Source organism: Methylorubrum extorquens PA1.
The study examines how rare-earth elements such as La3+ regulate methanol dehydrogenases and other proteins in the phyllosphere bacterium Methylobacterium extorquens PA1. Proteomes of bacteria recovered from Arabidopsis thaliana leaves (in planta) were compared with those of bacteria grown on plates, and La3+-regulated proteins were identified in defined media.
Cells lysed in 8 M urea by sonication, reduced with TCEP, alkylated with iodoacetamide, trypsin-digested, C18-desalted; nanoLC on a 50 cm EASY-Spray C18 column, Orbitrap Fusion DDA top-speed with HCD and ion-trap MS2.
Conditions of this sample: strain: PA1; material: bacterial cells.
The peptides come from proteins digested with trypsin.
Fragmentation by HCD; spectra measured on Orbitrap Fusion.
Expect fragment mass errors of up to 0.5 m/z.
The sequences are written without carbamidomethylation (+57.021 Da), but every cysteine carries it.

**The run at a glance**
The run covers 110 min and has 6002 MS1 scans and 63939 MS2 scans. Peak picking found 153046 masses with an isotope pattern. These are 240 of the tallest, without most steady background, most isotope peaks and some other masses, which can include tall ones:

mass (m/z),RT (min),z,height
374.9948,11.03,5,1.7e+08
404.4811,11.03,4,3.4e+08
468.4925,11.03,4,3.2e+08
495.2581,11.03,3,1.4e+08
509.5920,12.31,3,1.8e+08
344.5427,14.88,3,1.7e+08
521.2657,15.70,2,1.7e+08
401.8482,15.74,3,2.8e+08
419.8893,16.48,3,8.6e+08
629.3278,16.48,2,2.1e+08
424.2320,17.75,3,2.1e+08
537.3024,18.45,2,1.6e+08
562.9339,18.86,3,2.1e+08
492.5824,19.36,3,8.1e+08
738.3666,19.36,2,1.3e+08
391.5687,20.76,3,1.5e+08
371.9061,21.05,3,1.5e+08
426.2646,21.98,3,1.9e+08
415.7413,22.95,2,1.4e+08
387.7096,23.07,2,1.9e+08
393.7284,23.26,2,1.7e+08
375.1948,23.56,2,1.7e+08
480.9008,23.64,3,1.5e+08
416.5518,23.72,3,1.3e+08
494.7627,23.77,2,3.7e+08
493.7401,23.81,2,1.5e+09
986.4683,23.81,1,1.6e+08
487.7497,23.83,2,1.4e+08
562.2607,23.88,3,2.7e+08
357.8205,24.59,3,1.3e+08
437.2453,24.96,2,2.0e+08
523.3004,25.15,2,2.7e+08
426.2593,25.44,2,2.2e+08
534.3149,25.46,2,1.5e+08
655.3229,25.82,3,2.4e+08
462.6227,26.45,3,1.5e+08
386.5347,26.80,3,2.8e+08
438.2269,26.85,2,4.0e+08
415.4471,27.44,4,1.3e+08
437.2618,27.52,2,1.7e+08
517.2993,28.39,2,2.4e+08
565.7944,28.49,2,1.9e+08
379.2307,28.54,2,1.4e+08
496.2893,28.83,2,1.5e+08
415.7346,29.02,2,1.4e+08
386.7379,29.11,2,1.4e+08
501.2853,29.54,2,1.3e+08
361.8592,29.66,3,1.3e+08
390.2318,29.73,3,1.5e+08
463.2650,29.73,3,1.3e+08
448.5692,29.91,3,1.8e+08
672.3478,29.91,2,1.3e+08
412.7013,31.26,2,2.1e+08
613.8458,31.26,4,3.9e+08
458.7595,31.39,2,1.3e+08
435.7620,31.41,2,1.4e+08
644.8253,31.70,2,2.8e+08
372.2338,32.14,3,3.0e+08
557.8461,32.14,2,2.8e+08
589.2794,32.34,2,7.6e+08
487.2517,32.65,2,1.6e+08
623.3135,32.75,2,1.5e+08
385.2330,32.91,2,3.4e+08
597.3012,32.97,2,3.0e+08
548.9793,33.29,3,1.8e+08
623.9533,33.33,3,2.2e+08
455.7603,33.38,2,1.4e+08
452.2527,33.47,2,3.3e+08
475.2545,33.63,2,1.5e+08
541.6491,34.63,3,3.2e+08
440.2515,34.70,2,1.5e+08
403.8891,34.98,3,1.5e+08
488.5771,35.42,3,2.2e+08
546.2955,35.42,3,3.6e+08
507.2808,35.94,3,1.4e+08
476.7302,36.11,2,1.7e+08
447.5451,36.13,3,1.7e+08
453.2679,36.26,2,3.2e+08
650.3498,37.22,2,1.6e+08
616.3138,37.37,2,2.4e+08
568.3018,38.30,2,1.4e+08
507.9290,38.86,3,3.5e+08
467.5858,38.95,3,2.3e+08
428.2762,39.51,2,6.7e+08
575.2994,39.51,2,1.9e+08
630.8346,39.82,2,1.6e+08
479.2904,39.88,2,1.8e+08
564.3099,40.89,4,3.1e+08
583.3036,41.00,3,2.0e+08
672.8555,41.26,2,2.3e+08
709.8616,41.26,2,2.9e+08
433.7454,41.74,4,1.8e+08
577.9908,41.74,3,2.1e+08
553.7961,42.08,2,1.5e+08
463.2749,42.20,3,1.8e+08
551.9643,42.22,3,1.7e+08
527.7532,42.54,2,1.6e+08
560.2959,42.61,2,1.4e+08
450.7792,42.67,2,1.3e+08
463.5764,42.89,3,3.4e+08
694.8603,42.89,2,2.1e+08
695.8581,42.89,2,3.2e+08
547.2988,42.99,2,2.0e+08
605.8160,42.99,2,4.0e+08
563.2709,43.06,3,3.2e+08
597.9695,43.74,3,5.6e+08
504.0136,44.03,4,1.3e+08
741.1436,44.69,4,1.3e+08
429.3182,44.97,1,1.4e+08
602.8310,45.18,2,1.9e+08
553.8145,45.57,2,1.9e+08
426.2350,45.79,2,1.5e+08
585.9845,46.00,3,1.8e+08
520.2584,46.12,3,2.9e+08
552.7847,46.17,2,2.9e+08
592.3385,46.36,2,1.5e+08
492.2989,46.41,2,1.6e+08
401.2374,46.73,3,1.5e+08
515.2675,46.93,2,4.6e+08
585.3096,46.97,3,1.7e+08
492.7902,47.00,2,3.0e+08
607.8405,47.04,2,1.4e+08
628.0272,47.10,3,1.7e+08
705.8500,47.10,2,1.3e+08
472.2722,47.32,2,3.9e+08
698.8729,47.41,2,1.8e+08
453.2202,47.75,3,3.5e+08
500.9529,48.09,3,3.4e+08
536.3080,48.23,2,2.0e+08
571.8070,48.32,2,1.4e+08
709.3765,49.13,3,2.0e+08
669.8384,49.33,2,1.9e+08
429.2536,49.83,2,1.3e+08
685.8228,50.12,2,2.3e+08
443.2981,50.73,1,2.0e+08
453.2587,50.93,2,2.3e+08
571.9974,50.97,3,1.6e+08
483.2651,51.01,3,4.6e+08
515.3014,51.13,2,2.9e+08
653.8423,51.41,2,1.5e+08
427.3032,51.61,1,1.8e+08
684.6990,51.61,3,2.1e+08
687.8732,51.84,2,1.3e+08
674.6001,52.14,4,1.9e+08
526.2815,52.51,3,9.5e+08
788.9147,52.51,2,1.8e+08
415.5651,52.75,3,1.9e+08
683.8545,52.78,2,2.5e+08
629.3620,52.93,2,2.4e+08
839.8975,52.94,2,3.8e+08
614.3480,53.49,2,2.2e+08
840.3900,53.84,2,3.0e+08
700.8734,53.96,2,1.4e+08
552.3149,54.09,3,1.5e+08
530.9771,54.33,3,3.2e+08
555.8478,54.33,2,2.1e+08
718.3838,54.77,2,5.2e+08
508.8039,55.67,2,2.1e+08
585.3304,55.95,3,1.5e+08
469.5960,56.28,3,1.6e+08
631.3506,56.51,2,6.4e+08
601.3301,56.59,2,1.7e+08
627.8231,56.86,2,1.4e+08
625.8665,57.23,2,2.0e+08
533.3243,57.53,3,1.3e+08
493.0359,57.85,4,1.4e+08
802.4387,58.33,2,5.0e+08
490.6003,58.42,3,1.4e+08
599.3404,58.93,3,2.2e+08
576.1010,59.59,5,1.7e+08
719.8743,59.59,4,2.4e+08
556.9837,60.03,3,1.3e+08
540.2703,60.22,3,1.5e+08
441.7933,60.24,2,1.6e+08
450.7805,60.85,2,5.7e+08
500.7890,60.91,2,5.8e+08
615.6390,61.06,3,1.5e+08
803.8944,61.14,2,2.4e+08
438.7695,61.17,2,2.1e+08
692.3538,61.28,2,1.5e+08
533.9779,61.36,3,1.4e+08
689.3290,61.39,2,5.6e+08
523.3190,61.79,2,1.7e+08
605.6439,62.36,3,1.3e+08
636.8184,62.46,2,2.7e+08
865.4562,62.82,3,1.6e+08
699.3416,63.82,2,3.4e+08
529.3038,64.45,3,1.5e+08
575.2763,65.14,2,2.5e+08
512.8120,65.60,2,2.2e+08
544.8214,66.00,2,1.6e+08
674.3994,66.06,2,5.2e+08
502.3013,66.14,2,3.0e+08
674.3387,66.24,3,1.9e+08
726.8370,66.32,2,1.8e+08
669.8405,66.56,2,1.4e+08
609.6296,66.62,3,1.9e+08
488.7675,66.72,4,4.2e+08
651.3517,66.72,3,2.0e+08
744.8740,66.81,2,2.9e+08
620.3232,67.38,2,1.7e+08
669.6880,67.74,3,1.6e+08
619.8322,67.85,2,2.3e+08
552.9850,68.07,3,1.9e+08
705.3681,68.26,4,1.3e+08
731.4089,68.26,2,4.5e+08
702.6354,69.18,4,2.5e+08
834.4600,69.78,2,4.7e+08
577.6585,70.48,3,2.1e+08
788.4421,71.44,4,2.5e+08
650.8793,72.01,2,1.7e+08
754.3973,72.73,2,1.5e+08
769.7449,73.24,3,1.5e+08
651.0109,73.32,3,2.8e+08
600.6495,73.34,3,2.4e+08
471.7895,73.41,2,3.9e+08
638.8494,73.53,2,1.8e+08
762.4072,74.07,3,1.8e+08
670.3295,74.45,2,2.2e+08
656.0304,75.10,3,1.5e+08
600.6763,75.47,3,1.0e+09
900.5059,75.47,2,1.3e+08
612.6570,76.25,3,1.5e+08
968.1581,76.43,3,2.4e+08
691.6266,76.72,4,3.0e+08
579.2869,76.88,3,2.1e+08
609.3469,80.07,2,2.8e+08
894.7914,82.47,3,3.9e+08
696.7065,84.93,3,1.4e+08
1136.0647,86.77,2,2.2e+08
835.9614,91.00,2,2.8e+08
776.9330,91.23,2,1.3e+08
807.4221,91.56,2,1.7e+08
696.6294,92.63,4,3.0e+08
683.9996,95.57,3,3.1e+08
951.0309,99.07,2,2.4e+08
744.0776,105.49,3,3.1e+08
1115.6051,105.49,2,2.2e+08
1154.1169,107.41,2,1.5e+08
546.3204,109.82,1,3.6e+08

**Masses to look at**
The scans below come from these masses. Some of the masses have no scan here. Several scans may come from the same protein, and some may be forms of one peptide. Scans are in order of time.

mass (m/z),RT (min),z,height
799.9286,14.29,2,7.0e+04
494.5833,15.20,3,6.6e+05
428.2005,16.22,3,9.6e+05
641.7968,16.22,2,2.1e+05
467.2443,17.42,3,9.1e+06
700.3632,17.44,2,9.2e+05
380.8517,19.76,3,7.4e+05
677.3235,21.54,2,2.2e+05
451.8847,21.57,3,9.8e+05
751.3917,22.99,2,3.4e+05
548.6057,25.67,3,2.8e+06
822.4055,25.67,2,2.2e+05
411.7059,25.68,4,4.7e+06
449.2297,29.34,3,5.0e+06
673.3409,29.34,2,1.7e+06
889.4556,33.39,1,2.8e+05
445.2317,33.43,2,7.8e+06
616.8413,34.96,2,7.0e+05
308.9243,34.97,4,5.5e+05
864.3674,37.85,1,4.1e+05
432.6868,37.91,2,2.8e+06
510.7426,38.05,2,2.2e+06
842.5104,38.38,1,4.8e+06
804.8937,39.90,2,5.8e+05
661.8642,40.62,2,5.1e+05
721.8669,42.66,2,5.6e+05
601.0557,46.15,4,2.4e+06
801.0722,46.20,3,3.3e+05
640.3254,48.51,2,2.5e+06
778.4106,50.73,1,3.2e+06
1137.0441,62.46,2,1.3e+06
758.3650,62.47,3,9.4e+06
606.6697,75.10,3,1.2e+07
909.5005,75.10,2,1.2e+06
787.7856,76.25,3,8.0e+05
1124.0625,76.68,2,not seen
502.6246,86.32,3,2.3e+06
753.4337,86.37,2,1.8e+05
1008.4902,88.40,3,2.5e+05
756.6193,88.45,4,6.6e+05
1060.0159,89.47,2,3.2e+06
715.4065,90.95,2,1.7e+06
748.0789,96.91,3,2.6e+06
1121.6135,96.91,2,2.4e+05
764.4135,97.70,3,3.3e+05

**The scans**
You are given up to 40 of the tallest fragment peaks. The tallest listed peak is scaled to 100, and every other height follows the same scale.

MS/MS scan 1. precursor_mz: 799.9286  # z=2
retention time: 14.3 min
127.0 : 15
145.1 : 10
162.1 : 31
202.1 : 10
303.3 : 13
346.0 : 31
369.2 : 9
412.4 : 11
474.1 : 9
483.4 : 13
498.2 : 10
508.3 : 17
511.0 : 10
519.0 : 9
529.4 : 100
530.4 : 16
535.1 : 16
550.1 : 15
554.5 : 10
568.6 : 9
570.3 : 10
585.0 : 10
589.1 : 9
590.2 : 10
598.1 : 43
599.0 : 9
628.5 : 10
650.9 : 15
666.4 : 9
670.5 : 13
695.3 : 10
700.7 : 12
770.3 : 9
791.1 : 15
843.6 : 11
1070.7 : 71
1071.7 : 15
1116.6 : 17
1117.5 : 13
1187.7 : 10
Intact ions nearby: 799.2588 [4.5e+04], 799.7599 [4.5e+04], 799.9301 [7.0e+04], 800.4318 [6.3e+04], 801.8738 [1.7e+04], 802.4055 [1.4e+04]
Sequence: AKVLASGEKADPEAGR
ID confidence: 99%
Source protein: Protein translocase subunit SecA (secA, B7KUB4, Methylorubrum extorquens)
Explained peaks: 303.3 = y3 | 412.4 = b4 | 483.4 = b5 | 529.4 = y5 | 530.4 = y5 13C | 570.3 = b6 | 650.9 = y13(2+) | 700.7 = y14(2+) | 791.1 = precursor-18(2+) | 843.6 = y8 | 1070.7 = b11 | 1071.7 = b11 13C | 1116.6 = y11 | 1117.5 = y11 13C | 1187.7 = y12

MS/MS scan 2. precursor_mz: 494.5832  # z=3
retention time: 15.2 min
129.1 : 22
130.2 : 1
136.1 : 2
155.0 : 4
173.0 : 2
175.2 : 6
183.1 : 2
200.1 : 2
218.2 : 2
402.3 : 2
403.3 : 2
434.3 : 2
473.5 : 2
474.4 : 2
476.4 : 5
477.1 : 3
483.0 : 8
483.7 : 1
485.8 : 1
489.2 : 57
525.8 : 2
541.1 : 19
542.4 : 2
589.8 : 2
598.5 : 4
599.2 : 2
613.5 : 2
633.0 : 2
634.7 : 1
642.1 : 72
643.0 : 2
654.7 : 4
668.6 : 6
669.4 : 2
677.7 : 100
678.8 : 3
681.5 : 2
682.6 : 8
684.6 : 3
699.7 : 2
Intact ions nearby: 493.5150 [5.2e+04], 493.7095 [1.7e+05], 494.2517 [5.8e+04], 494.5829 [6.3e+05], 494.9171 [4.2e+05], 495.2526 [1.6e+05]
Sequence: KASDESYAARVER
ID confidence: 99%
Source protein: Protein translocase subunit SecA (secA, B7KUB4, Methylorubrum extorquens)
Explained peaks: 175.2 = y1 | 183.1 = b2-17 | 200.1 = b2 | 402.3 = b4 | 476.4 = y8(2+) | 541.1 = y9(2+) | 598.5 = y10(2+) | 642.1 = y11(2+) | 654.7 = b12(2+) | 677.7 = y12(2+)

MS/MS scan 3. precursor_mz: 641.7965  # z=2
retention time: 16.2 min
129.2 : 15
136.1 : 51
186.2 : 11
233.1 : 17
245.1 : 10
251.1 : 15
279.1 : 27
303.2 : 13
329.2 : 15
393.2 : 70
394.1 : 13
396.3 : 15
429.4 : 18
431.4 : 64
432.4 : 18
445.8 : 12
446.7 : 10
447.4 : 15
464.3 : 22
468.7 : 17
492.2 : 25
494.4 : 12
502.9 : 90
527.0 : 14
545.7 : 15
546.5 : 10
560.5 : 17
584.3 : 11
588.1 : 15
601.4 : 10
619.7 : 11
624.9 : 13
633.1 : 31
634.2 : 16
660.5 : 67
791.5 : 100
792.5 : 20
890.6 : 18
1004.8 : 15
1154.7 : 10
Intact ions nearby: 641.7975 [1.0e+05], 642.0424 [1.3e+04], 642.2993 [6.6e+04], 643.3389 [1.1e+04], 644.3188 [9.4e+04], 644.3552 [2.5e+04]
Sequence: YDNVMNDQRK
ID confidence: 99%
Source protein: Protein translocase subunit SecA (secA, B7KUB4, Methylorubrum extorquens)
Explained peaks: 129.2 = y1-18 | 251.1 = a2 | 279.1 = b2 | 303.2 = y2 | 393.2 = b3 | 394.1 = b3 13C | 396.3 = y6(2+) | 431.4 = y3 | 432.4 = y3 13C | 445.8 = y7(2+) | 464.3 = a4 | 492.2 = b4 | 502.9 = y8(2+) | 560.5 = y9(2+) | 633.1 = precursor-18(2+) | 660.5 = y5 | 791.5 = y6 | 792.5 = y6 13C | 890.6 = y7 | 1004.8 = y8

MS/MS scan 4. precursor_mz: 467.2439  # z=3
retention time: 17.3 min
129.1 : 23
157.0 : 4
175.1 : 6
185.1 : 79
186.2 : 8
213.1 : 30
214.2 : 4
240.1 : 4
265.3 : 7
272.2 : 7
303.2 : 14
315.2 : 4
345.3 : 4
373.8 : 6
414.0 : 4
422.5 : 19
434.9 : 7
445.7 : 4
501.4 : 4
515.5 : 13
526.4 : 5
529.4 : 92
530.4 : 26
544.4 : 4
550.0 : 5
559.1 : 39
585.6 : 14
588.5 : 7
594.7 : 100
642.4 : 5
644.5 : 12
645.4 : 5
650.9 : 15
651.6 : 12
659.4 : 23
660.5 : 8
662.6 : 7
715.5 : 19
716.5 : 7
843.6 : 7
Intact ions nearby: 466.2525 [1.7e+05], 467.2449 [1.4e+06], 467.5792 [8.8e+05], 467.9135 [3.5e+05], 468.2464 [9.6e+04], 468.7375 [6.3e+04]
Against scan 1, this peptide measures about 199.13 Da lighter. Shared peaks include scan 1's y3, y5, y8 and y13(2+). Moved by the same mass: scan 1's b4 to 213.1 (b2 here).
Sequence: VLASGEKADPEAGR
ID confidence: 99%
Source protein: Protein translocase subunit SecA (secA, B7KUB4, Methylorubrum extorquens)
Explained peaks: 175.1 = y1 | 185.1 = a2 | 213.1 = b2 | 265.3 = y5(2+) | 303.2 = y3 | 422.5 = y8(2+) | 515.5 = y10(2+) | 529.4 = y5 | 530.4 = y5 13C | 559.1 = y11(2+) | 594.7 = y12(2+) | 644.5 = y6 | 645.4 = y6 13C | 650.9 = y13(2+) | 715.5 = y7 | 716.5 = y7 13C | 843.6 = y8

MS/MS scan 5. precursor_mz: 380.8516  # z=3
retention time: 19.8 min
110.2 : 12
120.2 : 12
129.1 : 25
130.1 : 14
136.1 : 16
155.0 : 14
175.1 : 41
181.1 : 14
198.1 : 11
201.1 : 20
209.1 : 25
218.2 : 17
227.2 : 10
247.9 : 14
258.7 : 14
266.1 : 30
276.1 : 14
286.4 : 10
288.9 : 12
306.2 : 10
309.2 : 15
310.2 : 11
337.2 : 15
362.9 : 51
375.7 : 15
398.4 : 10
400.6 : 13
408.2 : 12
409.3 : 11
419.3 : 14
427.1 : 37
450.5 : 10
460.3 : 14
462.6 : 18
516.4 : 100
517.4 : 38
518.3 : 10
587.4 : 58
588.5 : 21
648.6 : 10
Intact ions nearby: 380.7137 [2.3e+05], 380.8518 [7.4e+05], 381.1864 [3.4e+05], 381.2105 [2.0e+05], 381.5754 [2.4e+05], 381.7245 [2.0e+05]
Sequence: GCAGAHAPLMR
ID confidence: 99%
Source protein: Pyruvate dehydrogenase [ubiquinone] (poxB, A0AAX3WMM7, Methylorubrum extorquens)
Explained peaks: 110.2 = immonium H | 175.1 = y1 | 209.1 = b5(2+) | 218.2 = b2 | 258.7 = y4(2+) | 306.2 = y2 | 362.9 = y6(2+) | 398.4 = y7(2+) | 419.3 = y3 | 427.1 = y8(2+) | 462.6 = y9(2+) | 516.4 = y4 | 517.4 = y4 13C | 587.4 = y5 | 588.5 = y5 13C

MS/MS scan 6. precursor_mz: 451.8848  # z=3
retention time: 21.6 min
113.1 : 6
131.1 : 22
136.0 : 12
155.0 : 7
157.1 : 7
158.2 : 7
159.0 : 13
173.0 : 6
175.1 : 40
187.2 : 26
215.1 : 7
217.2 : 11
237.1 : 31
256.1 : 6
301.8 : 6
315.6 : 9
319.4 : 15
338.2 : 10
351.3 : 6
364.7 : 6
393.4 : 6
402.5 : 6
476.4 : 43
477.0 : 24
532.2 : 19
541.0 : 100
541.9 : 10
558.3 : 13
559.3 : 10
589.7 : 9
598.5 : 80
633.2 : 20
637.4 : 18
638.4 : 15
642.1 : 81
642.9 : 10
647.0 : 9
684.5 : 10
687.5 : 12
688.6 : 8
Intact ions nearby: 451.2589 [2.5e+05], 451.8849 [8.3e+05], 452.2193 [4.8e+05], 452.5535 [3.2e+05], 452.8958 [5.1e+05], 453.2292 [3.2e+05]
Against scan 2, this peptide measures about 128.10 Da lighter. Shared peaks include scan 2's y1, y9(2+), y10(2+) and y11(2+).
Sequence: ASDESYAARVER
ID confidence: 99%
Source protein: Protein translocase subunit SecA (secA, B7KUB4, Methylorubrum extorquens)
Explained peaks: 131.1 = a2 | 136.0 = immonium Y | 157.1 = y1-18 | 158.2 = y1-17 | 159.0 = b2 | 175.1 = y1 | 256.1 = b3-18 | 315.6 = y5(2+) | 351.3 = y6(2+) | 476.4 = y8(2+) or b9(2+) | 541.0 = y9(2+) | 598.5 = y10(2+) | 642.1 = y11(2+)

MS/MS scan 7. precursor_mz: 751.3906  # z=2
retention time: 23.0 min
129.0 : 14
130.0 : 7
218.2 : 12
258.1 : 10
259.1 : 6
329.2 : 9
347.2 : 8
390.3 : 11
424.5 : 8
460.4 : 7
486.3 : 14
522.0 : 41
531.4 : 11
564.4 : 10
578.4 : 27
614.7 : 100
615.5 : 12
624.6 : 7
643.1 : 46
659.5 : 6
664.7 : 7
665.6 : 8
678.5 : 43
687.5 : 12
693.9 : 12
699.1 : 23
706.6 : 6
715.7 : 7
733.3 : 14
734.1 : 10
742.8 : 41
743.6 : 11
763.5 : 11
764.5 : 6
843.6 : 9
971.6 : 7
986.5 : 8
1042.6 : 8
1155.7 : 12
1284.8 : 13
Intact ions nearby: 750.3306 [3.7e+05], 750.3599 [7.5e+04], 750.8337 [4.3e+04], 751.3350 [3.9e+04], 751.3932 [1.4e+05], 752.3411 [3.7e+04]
Sequence: RYSEGLHQALEAK
ID confidence: 99%
Source protein: Protein translocase subunit SecA (secA, B7KUB4, Methylorubrum extorquens)
Explained peaks: 218.2 = y2 | 329.2 = y3-18 | 347.2 = y3 | 390.3 = b3-17 | 460.4 = y4 | 486.3 = b8(2+) | 522.0 = b9(2+) | 531.4 = y5 | 578.4 = b10(2+) | 643.1 = b11(2+) | 659.5 = y6 | 678.5 = b12(2+) | 706.6 = b6 | 742.8 = precursor-18(2+) | 843.6 = b7 | 971.6 = b8 | 1042.6 = b9 | 1155.7 = b10 | 1284.8 = b11

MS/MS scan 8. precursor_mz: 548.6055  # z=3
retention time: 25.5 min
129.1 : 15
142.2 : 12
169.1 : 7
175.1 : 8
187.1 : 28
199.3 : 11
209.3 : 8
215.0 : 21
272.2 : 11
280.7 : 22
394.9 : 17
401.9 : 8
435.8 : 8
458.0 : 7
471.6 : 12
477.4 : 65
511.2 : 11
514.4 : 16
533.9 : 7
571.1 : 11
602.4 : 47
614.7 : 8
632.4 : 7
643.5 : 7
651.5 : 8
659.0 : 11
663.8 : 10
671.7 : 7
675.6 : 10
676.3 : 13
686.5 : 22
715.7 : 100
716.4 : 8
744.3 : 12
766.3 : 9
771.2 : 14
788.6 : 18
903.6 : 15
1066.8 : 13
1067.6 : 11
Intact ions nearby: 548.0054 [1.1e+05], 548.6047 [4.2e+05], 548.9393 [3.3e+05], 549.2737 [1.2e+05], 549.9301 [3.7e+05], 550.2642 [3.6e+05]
Sequence: LTPEHYDLDEKQR
ID confidence: 99%
Source protein: Protein translocase subunit SecA (secA, B7KUB4, Methylorubrum extorquens)
Explained peaks: 175.1 = y1 | 394.9 = y6(2+) | 477.4 = y11(3+) | 511.2 = y12(3+) | 602.4 = y9(2+) | 671.7 = b11(2+) | 675.6 = y5 | 715.7 = y11(2+) | 766.3 = y12(2+) | 788.6 = y6 | 903.6 = y7 | 1066.8 = y8

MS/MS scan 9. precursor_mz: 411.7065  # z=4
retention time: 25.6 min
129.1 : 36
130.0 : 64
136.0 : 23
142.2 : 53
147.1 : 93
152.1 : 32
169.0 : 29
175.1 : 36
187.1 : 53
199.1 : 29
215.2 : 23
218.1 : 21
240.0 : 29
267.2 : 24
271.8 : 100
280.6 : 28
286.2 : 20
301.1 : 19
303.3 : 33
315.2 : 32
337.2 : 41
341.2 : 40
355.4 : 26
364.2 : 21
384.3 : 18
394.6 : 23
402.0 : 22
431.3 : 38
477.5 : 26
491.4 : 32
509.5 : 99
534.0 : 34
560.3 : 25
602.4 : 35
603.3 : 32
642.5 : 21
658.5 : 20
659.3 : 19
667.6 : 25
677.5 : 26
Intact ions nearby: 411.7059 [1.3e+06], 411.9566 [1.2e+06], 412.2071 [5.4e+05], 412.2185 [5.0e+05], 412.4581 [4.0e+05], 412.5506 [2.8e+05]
Same neutral mass as scan 8, at another charge and at about the same time. The peaks in common include scan 8's y1, y6(2+), y9(2+) and y11(3+).
Sequence: LTPEHYDLDEKQR
ID confidence: 99%
Source protein: Protein translocase subunit SecA (secA, B7KUB4, Methylorubrum extorquens)
Explained peaks: 136.0 = immonium Y | 175.1 = y1 | 187.1 = a2 | 215.2 = b2 | 286.2 = y2-17 | 303.3 = y2 | 394.6 = y6(2+) | 402.0 = y9(3+) | 431.3 = y3 | 477.5 = y11(3+) | 534.0 = y8(2+) | 560.3 = y4 | 602.4 = y9(2+)

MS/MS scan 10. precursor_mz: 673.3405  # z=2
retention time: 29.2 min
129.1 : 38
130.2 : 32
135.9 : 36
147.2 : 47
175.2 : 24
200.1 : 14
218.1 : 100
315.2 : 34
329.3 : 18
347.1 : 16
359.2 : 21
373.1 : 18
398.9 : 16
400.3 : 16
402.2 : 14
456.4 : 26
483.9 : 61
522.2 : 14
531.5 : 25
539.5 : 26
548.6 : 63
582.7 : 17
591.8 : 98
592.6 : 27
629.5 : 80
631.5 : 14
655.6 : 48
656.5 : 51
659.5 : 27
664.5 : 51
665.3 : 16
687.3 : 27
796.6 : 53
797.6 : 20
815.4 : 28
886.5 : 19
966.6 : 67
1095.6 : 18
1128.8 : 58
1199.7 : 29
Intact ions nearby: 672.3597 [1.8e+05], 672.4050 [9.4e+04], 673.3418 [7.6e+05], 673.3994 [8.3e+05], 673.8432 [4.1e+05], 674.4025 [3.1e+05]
Relative to scan 7, this peptide measures about 156.10 Da lighter. The peaks in common include scan 7's y2, y3, y5 and y6. Moved by the same mass: scan 7's b7 to 687.3 (b6 here), b8 to 815.4 (b7 here), b9 to 886.5 (b8 here), b11 to 1128.8 (b10 here).
Sequence: YSEGLHQALEAK
ID confidence: 99%
Source protein: Protein translocase subunit SecA (secA, B7KUB4, Methylorubrum extorquens)
Explained peaks: 147.2 = y1 | 218.1 = y2 | 329.3 = y3-18 | 347.1 = y3 | 398.9 = y7(2+) | 483.9 = y9(2+) | 531.5 = y5 | 539.5 = y10-18(2+) | 548.6 = y10(2+) | 591.8 = y11(2+) | 659.5 = y6 | 664.5 = precursor-18(2+) | 687.3 = b6 | 796.6 = y7 | 797.6 = y7 13C | 815.4 = b7 | 886.5 = b8 | 966.6 = y9 | 1095.6 = y10 | 1128.8 = b10 | 1199.7 = b11

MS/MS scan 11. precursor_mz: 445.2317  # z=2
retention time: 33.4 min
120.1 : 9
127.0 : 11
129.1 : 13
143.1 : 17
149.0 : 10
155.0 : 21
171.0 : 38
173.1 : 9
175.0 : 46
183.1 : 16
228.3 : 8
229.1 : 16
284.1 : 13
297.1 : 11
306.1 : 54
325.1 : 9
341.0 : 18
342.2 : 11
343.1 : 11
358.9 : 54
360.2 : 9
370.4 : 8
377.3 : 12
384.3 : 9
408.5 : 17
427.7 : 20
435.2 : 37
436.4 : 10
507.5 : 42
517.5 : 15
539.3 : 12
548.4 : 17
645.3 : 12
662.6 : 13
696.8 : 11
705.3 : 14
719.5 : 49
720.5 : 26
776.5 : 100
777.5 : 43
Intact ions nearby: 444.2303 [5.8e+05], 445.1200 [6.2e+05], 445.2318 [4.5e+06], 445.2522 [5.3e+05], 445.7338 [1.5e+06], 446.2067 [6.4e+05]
Sequence: LGGNLEMR
ID confidence: 99%
Source protein: Protein translocase subunit SecA (secA, B7KUB4, Methylorubrum extorquens)
Explained peaks: 143.1 = a2 | 171.0 = b2 | 175.0 = y1 | 228.3 = b3 | 306.1 = y2 | 360.2 = y6(2+) | 435.2 = y3 | 548.4 = y4 | 645.3 = y5-17 | 662.6 = y5 | 719.5 = y6 | 720.5 = y6 13C | 776.5 = y7 | 777.5 = y7 13C

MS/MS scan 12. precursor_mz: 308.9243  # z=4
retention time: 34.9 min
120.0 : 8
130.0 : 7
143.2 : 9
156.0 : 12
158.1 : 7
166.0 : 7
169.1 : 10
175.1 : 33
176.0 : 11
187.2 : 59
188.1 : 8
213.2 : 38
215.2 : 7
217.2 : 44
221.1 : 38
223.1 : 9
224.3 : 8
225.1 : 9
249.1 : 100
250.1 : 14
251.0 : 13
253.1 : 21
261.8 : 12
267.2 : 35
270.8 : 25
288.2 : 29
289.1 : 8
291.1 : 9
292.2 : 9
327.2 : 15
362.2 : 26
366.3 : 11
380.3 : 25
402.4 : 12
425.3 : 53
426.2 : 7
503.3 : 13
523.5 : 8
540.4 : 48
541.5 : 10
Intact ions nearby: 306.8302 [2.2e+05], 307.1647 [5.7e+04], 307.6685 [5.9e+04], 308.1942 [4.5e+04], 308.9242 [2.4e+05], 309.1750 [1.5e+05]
Sequence: EHLVTLDHLR
ID confidence: 99%
Source protein: Protein translocase subunit SecA (secA, B7KUB4, Methylorubrum extorquens)
Explained peaks: 158.1 = y1-17 | 175.1 = y1 | 213.2 = y3(2+) | 267.2 = b2 | 270.8 = y4(2+) | 288.2 = y2 | 327.2 = y5(2+) | 362.2 = b3-18 | 380.3 = b3 | 425.3 = y3 | 426.2 = y3 13C | 540.4 = y4 | 541.5 = y4 13C

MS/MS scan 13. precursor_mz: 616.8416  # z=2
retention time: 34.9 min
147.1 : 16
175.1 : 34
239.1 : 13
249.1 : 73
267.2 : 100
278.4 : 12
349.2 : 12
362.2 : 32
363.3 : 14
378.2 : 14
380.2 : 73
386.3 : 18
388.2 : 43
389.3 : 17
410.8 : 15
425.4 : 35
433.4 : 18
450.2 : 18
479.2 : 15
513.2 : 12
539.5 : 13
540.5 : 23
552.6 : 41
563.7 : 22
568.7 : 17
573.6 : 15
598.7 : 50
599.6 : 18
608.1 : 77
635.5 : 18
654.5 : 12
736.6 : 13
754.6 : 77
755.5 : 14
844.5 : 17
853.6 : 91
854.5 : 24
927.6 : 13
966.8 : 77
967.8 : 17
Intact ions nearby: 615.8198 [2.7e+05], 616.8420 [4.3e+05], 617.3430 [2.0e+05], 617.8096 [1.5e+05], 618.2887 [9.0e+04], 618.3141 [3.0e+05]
Same neutral mass as scan 12, at another charge and at about the same time. Recurring here: scan 12's b2, b3, y1, y3 and y4.
Sequence: EHLVTLDHLR
ID confidence: 99%
Source protein: Protein translocase subunit SecA (secA, B7KUB4, Methylorubrum extorquens)
Explained peaks: 175.1 = y1 | 239.1 = a2 | 249.1 = b2-18 | 267.2 = b2 | 362.2 = b3-18 | 380.2 = b3 | 425.4 = y3 | 479.2 = b4 | 540.5 = y4 | 552.6 = y9(2+) | 608.1 = precursor-18(2+) | 635.5 = y5-18 | 754.6 = y6 | 755.5 = y6 13C | 853.6 = y7 | 854.5 = y7 13C | 927.6 = b8-18 | 966.8 = y8 | 967.8 = y8 13C

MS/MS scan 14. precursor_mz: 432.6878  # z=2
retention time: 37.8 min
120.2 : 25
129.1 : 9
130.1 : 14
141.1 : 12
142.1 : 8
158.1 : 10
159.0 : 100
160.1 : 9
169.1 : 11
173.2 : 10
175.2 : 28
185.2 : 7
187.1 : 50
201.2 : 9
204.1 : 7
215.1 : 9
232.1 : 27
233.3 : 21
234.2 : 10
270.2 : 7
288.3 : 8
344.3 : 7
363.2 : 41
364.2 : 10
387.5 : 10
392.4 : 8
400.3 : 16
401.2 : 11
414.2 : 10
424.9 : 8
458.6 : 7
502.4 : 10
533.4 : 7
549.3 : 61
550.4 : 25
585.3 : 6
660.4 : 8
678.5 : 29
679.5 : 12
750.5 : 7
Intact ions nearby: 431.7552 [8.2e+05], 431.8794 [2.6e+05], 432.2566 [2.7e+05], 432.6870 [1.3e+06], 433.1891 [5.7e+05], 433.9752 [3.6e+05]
Sequence: DAEWMGR
ID confidence: 99%
Source protein: Protein translocase subunit SecA (secA, B7KUB4, Methylorubrum extorquens)
Explained peaks: 158.1 = y1-17 | 169.1 = b2-18 | 175.2 = y1 | 187.1 = b2 | 215.1 = y2-17 | 232.1 = y2 | 288.3 = a3 | 363.2 = y3 | 364.2 = y3 13C | 502.4 = b4 | 549.3 = y4 | 550.4 = y4 13C | 660.4 = y5-18 | 678.5 = y5 | 679.5 = y5 13C

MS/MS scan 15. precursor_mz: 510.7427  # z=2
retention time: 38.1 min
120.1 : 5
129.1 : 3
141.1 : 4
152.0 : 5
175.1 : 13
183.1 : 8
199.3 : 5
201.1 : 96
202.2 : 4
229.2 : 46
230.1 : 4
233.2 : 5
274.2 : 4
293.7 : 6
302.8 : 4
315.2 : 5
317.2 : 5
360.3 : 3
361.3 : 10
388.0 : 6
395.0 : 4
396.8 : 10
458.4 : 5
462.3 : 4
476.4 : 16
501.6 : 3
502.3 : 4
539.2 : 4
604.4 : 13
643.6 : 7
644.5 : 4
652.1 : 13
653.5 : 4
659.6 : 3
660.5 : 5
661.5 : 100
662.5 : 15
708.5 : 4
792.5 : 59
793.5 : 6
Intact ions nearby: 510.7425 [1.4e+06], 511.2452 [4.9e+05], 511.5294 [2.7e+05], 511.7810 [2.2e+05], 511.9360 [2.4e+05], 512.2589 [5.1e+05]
Sequence: DLMGQDSVR
ID confidence: 99%
Source protein: Protein translocase subunit SecA (secA, B7KUB4, Methylorubrum extorquens)
Explained peaks: 175.1 = y1 | 201.1 = a2 | 229.2 = b2 | 274.2 = y2 | 302.8 = y5(2+) | 360.3 = b3 | 361.3 = y3 | 396.8 = y7(2+) | 458.4 = y4-18 | 476.4 = y4 | 604.4 = y5 | 661.5 = y6 | 662.5 = y6 13C | 792.5 = y7 | 793.5 = y7 13C

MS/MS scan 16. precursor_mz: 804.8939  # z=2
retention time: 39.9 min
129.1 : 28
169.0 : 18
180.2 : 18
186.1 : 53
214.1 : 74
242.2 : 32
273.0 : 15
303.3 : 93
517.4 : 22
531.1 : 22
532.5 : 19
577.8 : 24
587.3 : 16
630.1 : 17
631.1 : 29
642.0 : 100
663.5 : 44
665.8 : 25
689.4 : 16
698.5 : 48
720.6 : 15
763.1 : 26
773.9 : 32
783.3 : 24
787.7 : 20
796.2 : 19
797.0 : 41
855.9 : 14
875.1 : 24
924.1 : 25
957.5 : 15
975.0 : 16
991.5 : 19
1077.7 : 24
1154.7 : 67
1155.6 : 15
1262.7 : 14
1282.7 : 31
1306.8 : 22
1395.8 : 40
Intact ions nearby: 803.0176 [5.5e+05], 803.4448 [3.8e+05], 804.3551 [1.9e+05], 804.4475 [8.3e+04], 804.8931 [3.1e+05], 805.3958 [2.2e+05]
Sequence: NVLKYDNVMNDQR
ID confidence: 99%
Source protein: Protein translocase subunit SecA (secA, B7KUB4, Methylorubrum extorquens)
Explained peaks: 186.1 = a2 | 214.1 = b2 | 303.3 = y2 | 532.5 = y4 | 577.8 = y9(2+) | 642.0 = y10(2+) | 663.5 = y5 | 698.5 = y11(2+) | 796.2 = precursor-18(2+) | 991.5 = y8 | 1077.7 = b9 | 1154.7 = y9 | 1155.6 = y9 13C | 1282.7 = y10 | 1306.8 = b11 | 1395.8 = y11

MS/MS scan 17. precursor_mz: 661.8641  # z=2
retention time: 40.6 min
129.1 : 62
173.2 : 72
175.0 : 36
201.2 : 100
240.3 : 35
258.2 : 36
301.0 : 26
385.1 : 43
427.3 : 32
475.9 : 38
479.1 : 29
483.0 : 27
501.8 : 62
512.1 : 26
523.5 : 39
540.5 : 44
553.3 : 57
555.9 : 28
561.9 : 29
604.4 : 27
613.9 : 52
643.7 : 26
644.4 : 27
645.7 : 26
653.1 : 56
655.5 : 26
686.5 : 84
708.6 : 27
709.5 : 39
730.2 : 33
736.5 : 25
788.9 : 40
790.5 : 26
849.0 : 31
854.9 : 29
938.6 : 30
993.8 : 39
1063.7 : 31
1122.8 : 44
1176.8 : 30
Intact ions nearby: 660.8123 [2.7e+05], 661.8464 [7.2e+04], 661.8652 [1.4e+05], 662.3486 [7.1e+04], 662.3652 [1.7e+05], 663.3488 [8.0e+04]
Sequence: TVEEKYEAIIK
ID confidence: 80%
Source protein: Protein translocase subunit SecA (secA, B7KUB4, Methylorubrum extorquens), if the peptide is right
Explained peaks: 173.2 = a2 | 201.2 = b2 | 475.9 = b8(2+) | 561.9 = y9(2+) | 653.1 = precursor-18(2+) | 736.5 = y6 | 993.8 = y8 | 1063.7 = b9 | 1122.8 = y9 | 1176.8 = b10

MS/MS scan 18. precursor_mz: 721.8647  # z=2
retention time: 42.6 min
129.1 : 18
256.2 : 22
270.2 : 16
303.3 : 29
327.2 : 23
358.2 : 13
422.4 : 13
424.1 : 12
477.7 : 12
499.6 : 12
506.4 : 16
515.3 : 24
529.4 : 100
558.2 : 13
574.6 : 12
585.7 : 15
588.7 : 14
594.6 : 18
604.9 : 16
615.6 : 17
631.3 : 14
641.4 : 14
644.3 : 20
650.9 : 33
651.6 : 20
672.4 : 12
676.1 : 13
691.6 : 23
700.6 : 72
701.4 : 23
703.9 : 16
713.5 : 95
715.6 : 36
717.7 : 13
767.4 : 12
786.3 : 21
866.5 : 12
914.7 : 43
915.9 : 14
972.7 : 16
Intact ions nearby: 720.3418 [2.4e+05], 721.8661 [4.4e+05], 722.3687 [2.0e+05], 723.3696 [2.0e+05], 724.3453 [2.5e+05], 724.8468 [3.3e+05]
Against scan 4, the neutral mass is about 43.00 Da heavier. The peaks in common include that scan's y3, y5, y6, y7, y8(2+), y10(2+), y12(2+) and y13(2+). Shifted by that mass: that scan's b2 to 256.2.
Sequence: [Carbamyl]-VLASGEKADPEAGR
ID confidence: 85%
Source protein: Protein translocase subunit SecA (secA, B7KUB4, Methylorubrum extorquens)
Explained peaks: 256.2 = b2 | 303.3 = y3 | 327.2 = b3 | 358.2 = y7(2+) | 422.4 = y8(2+) | 506.4 = b10(2+) or y10-18(2+) | 515.3 = y10(2+) | 529.4 = y5 | 594.6 = y12(2+) | 644.3 = y6 | 650.9 = y13(2+) | 715.6 = y7 | 914.7 = b9 | 972.7 = y9

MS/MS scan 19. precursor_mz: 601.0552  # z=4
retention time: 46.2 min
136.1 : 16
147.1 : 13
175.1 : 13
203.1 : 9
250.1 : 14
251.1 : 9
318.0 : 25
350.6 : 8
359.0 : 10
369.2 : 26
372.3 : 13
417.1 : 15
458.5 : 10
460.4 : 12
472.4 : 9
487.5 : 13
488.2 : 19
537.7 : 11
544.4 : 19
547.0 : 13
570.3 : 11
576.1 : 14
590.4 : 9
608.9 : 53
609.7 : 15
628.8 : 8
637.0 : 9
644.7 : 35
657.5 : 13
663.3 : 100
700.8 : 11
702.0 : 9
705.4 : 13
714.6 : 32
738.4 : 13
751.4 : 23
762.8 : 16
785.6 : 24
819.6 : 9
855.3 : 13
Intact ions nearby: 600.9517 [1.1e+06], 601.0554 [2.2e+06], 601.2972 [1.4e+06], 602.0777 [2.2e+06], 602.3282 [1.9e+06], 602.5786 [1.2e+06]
Sequence: EGDLYDAHNVTIVHHVNQALR
ID confidence: 99%
Source protein: Protein translocase subunit SecA (secA, B7KUB4, Methylorubrum extorquens)
Explained peaks: 136.1 = immonium Y | 175.1 = y1 | 547.0 = y14(3+) | 644.7 = y11(2+) | 663.3 = y17(3+) | 705.4 = b13-18(2+) or b19(3+) | 714.6 = b13(2+) | 751.4 = y13(2+) | 819.6 = y14(2+) | 855.3 = y15(2+)

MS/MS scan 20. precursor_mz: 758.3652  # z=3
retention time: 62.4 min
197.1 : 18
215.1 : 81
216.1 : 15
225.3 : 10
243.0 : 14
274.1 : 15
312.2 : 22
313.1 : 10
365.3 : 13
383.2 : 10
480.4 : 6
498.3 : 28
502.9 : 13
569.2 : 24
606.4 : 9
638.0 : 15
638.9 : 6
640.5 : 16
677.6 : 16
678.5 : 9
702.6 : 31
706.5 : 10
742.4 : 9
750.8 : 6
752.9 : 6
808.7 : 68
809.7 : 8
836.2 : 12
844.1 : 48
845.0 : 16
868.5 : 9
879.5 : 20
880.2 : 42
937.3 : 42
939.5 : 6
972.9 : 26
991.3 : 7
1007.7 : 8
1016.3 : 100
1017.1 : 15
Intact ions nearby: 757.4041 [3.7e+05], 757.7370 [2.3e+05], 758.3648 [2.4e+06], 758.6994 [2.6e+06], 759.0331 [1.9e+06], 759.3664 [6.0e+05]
Sequence: ELSADAAVLERNPDDASTWGR
ID confidence: 99%
Source protein: Protein translocase subunit SecA (secA, B7KUB4, Methylorubrum extorquens)
Explained peaks: 215.1 = a2 | 225.3 = b2-18 | 243.0 = b2 | 312.2 = b3-18 | 383.2 = b4-18 | 498.3 = b5-18 | 502.9 = y9(2+) | 569.2 = b6-18 or b11-18(2+) | 606.4 = y5 | 638.0 = y11(2+) | 677.6 = y19(3+) or y6 | 702.6 = y12(2+) | 808.7 = y14(2+) | 844.1 = y15(2+) | 879.5 = y16(2+) | 937.3 = y17(2+) | 972.9 = y18(2+) | 1016.3 = y19(2+)

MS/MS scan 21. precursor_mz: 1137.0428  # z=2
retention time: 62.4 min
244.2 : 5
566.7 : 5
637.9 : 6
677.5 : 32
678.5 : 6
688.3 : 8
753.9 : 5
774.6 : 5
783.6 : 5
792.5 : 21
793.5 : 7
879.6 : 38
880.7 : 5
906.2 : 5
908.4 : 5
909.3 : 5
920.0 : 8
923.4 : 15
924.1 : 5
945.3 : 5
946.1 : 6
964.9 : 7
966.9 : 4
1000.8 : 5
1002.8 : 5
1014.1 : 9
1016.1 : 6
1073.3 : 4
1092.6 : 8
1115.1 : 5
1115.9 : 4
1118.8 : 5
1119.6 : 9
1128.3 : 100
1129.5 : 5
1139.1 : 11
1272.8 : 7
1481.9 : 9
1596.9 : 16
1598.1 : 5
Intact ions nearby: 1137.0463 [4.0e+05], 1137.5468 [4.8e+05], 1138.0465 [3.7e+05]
Same neutral mass as scan 20, in a different charge state and at about the same time. The peaks in common include that scan's y11(2+), y16(2+) and y19(2+).
Sequence: ELSADAAVLERNPDDASTWGR
ID confidence: 90%
Source protein: Protein translocase subunit SecA (secA, B7KUB4, Methylorubrum extorquens)
Explained peaks: 637.9 = y11(2+) | 677.5 = y6 | 678.5 = y6 13C | 792.5 = y7 | 793.5 = y7 13C | 879.6 = y16(2+) | 1016.1 = y19(2+) | 1128.3 = precursor-18(2+) | 1481.9 = b14 | 1596.9 = b15 | 1598.1 = b15 13C

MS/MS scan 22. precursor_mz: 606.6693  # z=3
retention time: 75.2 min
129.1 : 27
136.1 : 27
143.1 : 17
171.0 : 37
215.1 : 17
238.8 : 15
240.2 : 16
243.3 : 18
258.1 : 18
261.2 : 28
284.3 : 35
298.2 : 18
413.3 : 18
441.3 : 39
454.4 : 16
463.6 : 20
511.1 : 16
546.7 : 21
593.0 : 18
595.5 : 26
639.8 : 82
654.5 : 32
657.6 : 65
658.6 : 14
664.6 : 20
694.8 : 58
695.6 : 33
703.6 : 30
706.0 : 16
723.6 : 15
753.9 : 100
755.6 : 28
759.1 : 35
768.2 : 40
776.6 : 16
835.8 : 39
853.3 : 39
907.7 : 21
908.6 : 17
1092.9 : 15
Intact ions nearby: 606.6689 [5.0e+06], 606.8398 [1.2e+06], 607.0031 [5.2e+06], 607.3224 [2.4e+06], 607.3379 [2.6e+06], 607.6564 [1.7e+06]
Sequence: LGLEQGEAIIHPWINK
ID confidence: 99%
Source protein: Protein translocase subunit SecA (secA, B7KUB4, Methylorubrum extorquens)
Explained peaks: 129.1 = y1-18 | 143.1 = a2 or b3(2+) | 171.0 = b2 | 243.3 = y2-18 | 261.2 = y2 | 284.3 = b3 | 413.3 = b4 | 454.4 = y7(2+) | 511.1 = y8(2+) | 546.7 = y9(2+) | 639.8 = y11(2+) | 657.6 = y5 | 658.6 = y5 13C | 703.6 = y12(2+) | 768.2 = y13(2+) | 776.6 = y6-18 | 853.3 = y15(2+) | 907.7 = y7

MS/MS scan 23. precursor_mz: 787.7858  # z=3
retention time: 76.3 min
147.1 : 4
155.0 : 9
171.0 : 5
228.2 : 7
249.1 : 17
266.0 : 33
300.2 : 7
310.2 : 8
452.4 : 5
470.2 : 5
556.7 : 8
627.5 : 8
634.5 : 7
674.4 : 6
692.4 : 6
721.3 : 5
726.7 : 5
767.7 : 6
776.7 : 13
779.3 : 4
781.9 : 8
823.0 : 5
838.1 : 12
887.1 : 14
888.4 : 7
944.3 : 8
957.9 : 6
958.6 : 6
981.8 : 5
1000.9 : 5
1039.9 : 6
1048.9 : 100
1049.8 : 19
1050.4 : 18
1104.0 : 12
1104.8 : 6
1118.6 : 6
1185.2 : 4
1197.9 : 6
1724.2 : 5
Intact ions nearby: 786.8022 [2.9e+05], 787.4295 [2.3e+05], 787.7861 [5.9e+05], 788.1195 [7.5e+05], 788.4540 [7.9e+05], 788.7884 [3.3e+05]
Sequence: HQPILVGTGSIEKSELIGELLK
ID confidence: 60%
Source protein: Protein translocase subunit SecA (secA, B7KUB4, Methylorubrum extorquens), if the peptide is right
Explained peaks: 147.1 = y1 | 249.1 = b2-17 | 266.0 = b2 | 781.9 = precursor-18(3+) | 887.1 = y17(2+) | 1048.9 = y20(2+)

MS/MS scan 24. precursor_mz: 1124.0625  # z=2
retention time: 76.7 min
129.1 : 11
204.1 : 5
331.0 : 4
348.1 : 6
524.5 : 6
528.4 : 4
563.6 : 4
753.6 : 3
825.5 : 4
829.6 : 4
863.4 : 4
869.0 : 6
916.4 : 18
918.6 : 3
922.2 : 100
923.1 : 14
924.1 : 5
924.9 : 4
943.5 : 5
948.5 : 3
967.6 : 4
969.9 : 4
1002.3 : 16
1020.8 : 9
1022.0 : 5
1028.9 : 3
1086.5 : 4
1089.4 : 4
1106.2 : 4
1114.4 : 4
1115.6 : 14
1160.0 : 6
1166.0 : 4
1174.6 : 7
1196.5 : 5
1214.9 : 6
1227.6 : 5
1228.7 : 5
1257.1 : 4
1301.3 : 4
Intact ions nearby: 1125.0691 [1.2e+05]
Sequence: KAGYTLLDYSDPNALTDVYK
ID confidence: 60%
Source protein: Protein translocase subunit SecA (secA, B7KUB4, Methylorubrum extorquens), if the peptide is right
Explained peaks: 129.1 = y1-18 | 524.5 = y4 | 1020.8 = y9 | 1227.6 = b11 | 1228.7 = b11 13C

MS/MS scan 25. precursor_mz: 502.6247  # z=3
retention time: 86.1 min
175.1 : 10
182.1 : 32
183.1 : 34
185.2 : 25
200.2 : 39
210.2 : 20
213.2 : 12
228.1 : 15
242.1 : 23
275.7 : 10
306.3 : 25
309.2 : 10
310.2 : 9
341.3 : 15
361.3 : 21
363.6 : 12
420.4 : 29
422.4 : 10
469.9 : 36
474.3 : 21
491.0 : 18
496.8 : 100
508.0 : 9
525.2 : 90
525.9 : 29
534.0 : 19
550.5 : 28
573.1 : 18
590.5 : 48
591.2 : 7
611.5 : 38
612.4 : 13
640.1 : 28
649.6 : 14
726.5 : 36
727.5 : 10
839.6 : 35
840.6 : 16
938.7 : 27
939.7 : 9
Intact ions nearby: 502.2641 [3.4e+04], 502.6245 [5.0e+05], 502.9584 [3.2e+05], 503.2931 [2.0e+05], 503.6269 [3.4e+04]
Sequence: QVVLQVLDHLWR
ID confidence: 99%
Source protein: Protein translocase subunit SecA (secA, B7KUB4, Methylorubrum extorquens)
Explained peaks: 175.1 = y1 | 200.2 = a2 | 210.2 = b2-18 | 228.1 = b2 | 306.3 = y4(2+) | 361.3 = y2 | 420.4 = y6(2+) | 422.4 = b4-18 | 469.9 = y7(2+) | 474.3 = y3 | 496.8 = precursor-18(3+) | 508.0 = b9-18(2+) | 534.0 = y8(2+) | 550.5 = b5-18 | 590.5 = y9(2+) | 611.5 = y4 | 612.4 = y4 13C | 640.1 = y10(2+) | 649.6 = b6-18 | 726.5 = y5 | 727.5 = y5 13C | 839.6 = y6 | 840.6 = y6 13C | 938.7 = y7 | 939.7 = y7 13C

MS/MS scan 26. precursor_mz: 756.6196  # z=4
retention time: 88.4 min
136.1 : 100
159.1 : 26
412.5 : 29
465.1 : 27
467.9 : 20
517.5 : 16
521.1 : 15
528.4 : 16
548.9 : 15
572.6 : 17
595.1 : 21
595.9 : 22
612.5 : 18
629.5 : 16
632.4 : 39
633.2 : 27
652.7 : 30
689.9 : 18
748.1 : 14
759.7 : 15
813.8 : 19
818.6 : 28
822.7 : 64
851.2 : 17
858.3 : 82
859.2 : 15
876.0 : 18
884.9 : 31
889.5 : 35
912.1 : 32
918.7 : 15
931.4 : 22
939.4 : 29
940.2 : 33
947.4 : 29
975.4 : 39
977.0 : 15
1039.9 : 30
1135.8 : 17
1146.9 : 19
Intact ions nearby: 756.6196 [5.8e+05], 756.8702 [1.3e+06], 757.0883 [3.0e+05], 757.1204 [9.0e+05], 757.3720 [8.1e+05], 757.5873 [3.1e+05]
Sequence: HGVIDDFVAVHIPENAYAEQWDAEGLK
ID confidence: 99%
Source protein: Protein translocase subunit SecA (secA, B7KUB4, Methylorubrum extorquens)
Explained peaks: 136.1 = immonium Y | 159.1 = immonium W | 467.9 = b13(3+) | 517.5 = y5 | 548.9 = b15(3+) | 572.6 = b16(3+) | 595.9 = b11(2+) | 632.4 = y6 | 652.7 = b12(2+) | 748.1 = y13(2+) | 813.8 = b15-18(2+) | 818.6 = y7 | 822.7 = b15(2+) | 858.3 = b16(2+) | 975.4 = b18(2+) | 1039.9 = b19(2+)

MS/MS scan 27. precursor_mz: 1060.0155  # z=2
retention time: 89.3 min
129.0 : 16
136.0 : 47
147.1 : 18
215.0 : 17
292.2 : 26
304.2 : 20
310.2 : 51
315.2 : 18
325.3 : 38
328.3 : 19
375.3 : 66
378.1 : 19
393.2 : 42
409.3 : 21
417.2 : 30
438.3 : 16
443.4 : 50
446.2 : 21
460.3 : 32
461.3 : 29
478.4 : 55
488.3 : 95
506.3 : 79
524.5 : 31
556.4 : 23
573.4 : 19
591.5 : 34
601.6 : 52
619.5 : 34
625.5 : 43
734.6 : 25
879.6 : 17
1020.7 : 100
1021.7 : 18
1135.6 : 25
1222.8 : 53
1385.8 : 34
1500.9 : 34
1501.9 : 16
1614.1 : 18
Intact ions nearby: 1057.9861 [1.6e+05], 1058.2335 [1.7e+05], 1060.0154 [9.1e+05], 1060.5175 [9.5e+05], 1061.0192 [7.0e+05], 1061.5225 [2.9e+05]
Sequence: AGYTLLDYSDPNALTDVYK
ID confidence: 99%
Source protein: Protein translocase subunit SecA (secA, B7KUB4, Methylorubrum extorquens)
Explained peaks: 129.0 = b2 | 136.0 = immonium Y | 147.1 = y1 | 292.2 = b3 | 310.2 = y2 | 375.3 = b4-18 | 393.2 = b4 | 409.3 = y3 | 478.4 = a5 | 488.3 = b5-18 | 506.3 = b5 | 524.5 = y4 | 591.5 = a6 | 601.6 = b6-18 | 619.5 = b6 | 625.5 = y5 | 734.6 = b7 | 879.6 = b8-18 | 1020.7 = y9 | 1021.7 = y9 13C | 1135.6 = y10 | 1222.8 = y11 | 1385.8 = y12 | 1500.9 = y13 | 1501.9 = y13 13C | 1614.1 = y14

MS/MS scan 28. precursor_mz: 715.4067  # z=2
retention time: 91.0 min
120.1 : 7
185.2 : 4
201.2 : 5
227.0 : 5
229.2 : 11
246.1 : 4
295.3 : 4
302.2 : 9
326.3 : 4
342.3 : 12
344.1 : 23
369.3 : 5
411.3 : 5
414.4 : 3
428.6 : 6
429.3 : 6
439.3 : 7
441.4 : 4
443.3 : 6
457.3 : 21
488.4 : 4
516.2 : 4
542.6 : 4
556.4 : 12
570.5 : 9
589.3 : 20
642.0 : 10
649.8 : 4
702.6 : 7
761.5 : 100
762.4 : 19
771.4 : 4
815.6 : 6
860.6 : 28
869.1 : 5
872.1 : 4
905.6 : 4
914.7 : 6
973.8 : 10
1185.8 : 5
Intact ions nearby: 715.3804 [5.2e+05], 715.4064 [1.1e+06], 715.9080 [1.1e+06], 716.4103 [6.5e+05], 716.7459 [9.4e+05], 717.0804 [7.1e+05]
Sequence: LDDLLVPAFATVR
ID confidence: 90%
Source protein: Protein translocase subunit SecA (secA, B7KUB4, Methylorubrum extorquens)
Explained peaks: 120.1 = immonium F | 201.2 = a2 | 229.2 = b2 | 326.3 = b3-18 | 344.1 = b3 | 439.3 = b4-18 | 457.3 = b4 | 542.6 = a5 | 570.5 = b5 | 761.5 = y7 | 762.4 = y7 13C | 860.6 = y8 | 973.8 = y9

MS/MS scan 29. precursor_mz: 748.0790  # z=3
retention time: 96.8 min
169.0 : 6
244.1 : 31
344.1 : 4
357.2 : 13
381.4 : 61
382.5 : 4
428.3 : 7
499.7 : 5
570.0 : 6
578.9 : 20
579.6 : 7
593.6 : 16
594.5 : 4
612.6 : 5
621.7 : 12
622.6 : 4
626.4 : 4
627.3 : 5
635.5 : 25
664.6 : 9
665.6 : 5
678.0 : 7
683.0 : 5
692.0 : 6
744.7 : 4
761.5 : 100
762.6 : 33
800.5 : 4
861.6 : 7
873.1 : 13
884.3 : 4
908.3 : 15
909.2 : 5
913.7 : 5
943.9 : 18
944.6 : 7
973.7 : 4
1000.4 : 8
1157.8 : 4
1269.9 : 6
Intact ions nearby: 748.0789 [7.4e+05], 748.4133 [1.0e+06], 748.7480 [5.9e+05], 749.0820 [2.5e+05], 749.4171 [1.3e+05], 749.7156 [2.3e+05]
Against scan 28, the neutral mass is about 812.42 Da heavier. Shared peaks include that scan's y7 and y9. Moved by the same mass: that scan's b4 to 1269.9 (b12 here).
Sequence: DQLAAGTRLDDLLVPAFATVR
ID confidence: 99%
Source protein: Protein translocase subunit SecA (secA, B7KUB4, Methylorubrum extorquens)
Explained peaks: 244.1 = b2 | 357.2 = b3 | 381.4 = y7(2+) | 570.0 = b11-18(2+) | 578.9 = b11(2+) | 593.6 = y5 | 594.5 = y5 13C | 635.5 = b12(2+) | 664.6 = y6 | 665.6 = y6 13C | 683.0 = b13-18(2+) | 692.0 = b13(2+) | 744.7 = y7-17 | 761.5 = y7 | 762.6 = y7 13C | 908.3 = y17(2+) | 943.9 = y18(2+) | 973.7 = y9 | 1000.4 = y19(2+) | 1269.9 = b12

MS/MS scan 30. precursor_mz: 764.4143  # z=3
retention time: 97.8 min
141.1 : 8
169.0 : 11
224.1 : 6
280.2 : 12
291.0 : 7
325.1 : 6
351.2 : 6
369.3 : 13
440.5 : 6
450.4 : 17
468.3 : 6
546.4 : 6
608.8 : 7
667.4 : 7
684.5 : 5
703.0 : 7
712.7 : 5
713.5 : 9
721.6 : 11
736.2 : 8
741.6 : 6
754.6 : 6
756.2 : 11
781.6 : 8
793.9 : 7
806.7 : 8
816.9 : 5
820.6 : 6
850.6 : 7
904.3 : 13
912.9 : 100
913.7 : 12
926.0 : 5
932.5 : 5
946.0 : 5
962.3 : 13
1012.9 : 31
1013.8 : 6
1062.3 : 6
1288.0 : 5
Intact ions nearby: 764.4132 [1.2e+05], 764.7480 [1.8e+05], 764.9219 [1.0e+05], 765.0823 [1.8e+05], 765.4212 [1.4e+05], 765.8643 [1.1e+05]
Sequence: APVTVPPADELDRLADLLNGSK
ID confidence: 60%
Source protein: Pyruvate dehydrogenase [ubiquinone] (poxB, A0AAX3WMM7, Methylorubrum extorquens), if the peptide is right
Explained peaks: 141.1 = a2 | 169.0 = b2 | 291.0 = y3 | 351.2 = b4-18 | 369.3 = b4 | 450.4 = b5-18 | 468.3 = b5 | 608.8 = y17(3+) | 713.5 = y13-18(2+) | 806.7 = y15-18(2+) or y15-17(2+) | 912.9 = y17(2+) | 962.3 = y18(2+) | 1012.9 = y19(2+) | 1062.3 = y20(2+)

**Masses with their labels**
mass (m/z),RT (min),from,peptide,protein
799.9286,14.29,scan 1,AKVLASGEKADPEAGR,secA
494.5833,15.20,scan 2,KASDESYAARVER,secA
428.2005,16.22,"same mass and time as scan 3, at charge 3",YDNVMNDQRK,secA
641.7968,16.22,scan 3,YDNVMNDQRK,secA
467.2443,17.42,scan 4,VLASGEKADPEAGR,secA
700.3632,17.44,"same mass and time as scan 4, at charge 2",VLASGEKADPEAGR,secA
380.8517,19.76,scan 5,GCAGAHAPLMR,poxB
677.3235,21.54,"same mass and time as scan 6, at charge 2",ASDESYAARVER,secA
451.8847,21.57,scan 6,ASDESYAARVER,secA
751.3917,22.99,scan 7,RYSEGLHQALEAK,secA
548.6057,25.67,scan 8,LTPEHYDLDEKQR,secA
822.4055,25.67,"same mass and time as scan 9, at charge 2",LTPEHYDLDEKQR,secA
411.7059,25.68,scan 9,LTPEHYDLDEKQR,secA
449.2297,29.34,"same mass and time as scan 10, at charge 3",YSEGLHQALEAK,secA
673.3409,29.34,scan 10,YSEGLHQALEAK,secA
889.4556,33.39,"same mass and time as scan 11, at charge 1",LGGNLEMR,secA
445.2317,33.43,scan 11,LGGNLEMR,secA
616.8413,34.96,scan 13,EHLVTLDHLR,secA
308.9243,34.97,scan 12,EHLVTLDHLR,secA
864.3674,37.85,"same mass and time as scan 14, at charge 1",DAEWMGR,secA
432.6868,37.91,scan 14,DAEWMGR,secA
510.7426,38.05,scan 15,DLMGQDSVR,secA
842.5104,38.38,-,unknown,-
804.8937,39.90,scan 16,NVLKYDNVMNDQR,secA
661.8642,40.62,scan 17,TVEEKYEAIIK (uncertain),"secA, if the peptide is right"
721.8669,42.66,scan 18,[Carbamyl]-VLASGEKADPEAGR,secA
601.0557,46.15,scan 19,EGDLYDAHNVTIVHHVNQALR,secA
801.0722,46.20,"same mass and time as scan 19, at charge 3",EGDLYDAHNVTIVHHVNQALR,secA
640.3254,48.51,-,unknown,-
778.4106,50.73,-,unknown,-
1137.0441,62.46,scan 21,ELSADAAVLERNPDDASTWGR,secA
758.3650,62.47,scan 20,ELSADAAVLERNPDDASTWGR,secA
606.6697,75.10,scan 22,LGLEQGEAIIHPWINK,secA
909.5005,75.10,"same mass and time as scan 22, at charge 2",LGLEQGEAIIHPWINK,secA
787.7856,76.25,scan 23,HQPILVGTGSIEKSELIGELLK (uncertain),"secA, if the peptide is right"
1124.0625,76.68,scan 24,KAGYTLLDYSDPNALTDVYK (uncertain),"secA, if the peptide is right"
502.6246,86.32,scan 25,QVVLQVLDHLWR,secA
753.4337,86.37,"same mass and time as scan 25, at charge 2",QVVLQVLDHLWR,secA
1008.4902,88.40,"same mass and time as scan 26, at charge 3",HGVIDDFVAVHIPENAYAEQWDAEGLK,secA
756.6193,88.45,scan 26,HGVIDDFVAVHIPENAYAEQWDAEGLK,secA
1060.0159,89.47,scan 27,AGYTLLDYSDPNALTDVYK,secA
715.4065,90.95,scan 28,LDDLLVPAFATVR,secA
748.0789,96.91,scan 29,DQLAAGTRLDDLLVPAFATVR,secA
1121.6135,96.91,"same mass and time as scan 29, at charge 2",DQLAAGTRLDDLLVPAFATVR,secA
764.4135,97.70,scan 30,APVTVPPADELDRLADLLNGSK (uncertain),"poxB, if the peptide is right"

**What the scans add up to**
- Scans 1, 2, 3, 4, 6, 7, 8, 9, 10, 11, 12, 13, 14, 15, 16, 18, 19, 20, 21, 22, 25, 26, 27, 28 and 29: 21 peptides of Protein translocase subunit SecA (secA, B7KUB4, Methylorubrum extorquens). These scans cover residues 52-72, 139-145, 246-258, 282-302, 335-347, 459-477, 527-534, 564-579, 643-658, 677-690, 698-706, 714-740, 773-785, 797-818 and 924-944 of its 970 residues. Scans 17, 23 and 24 may belong here too.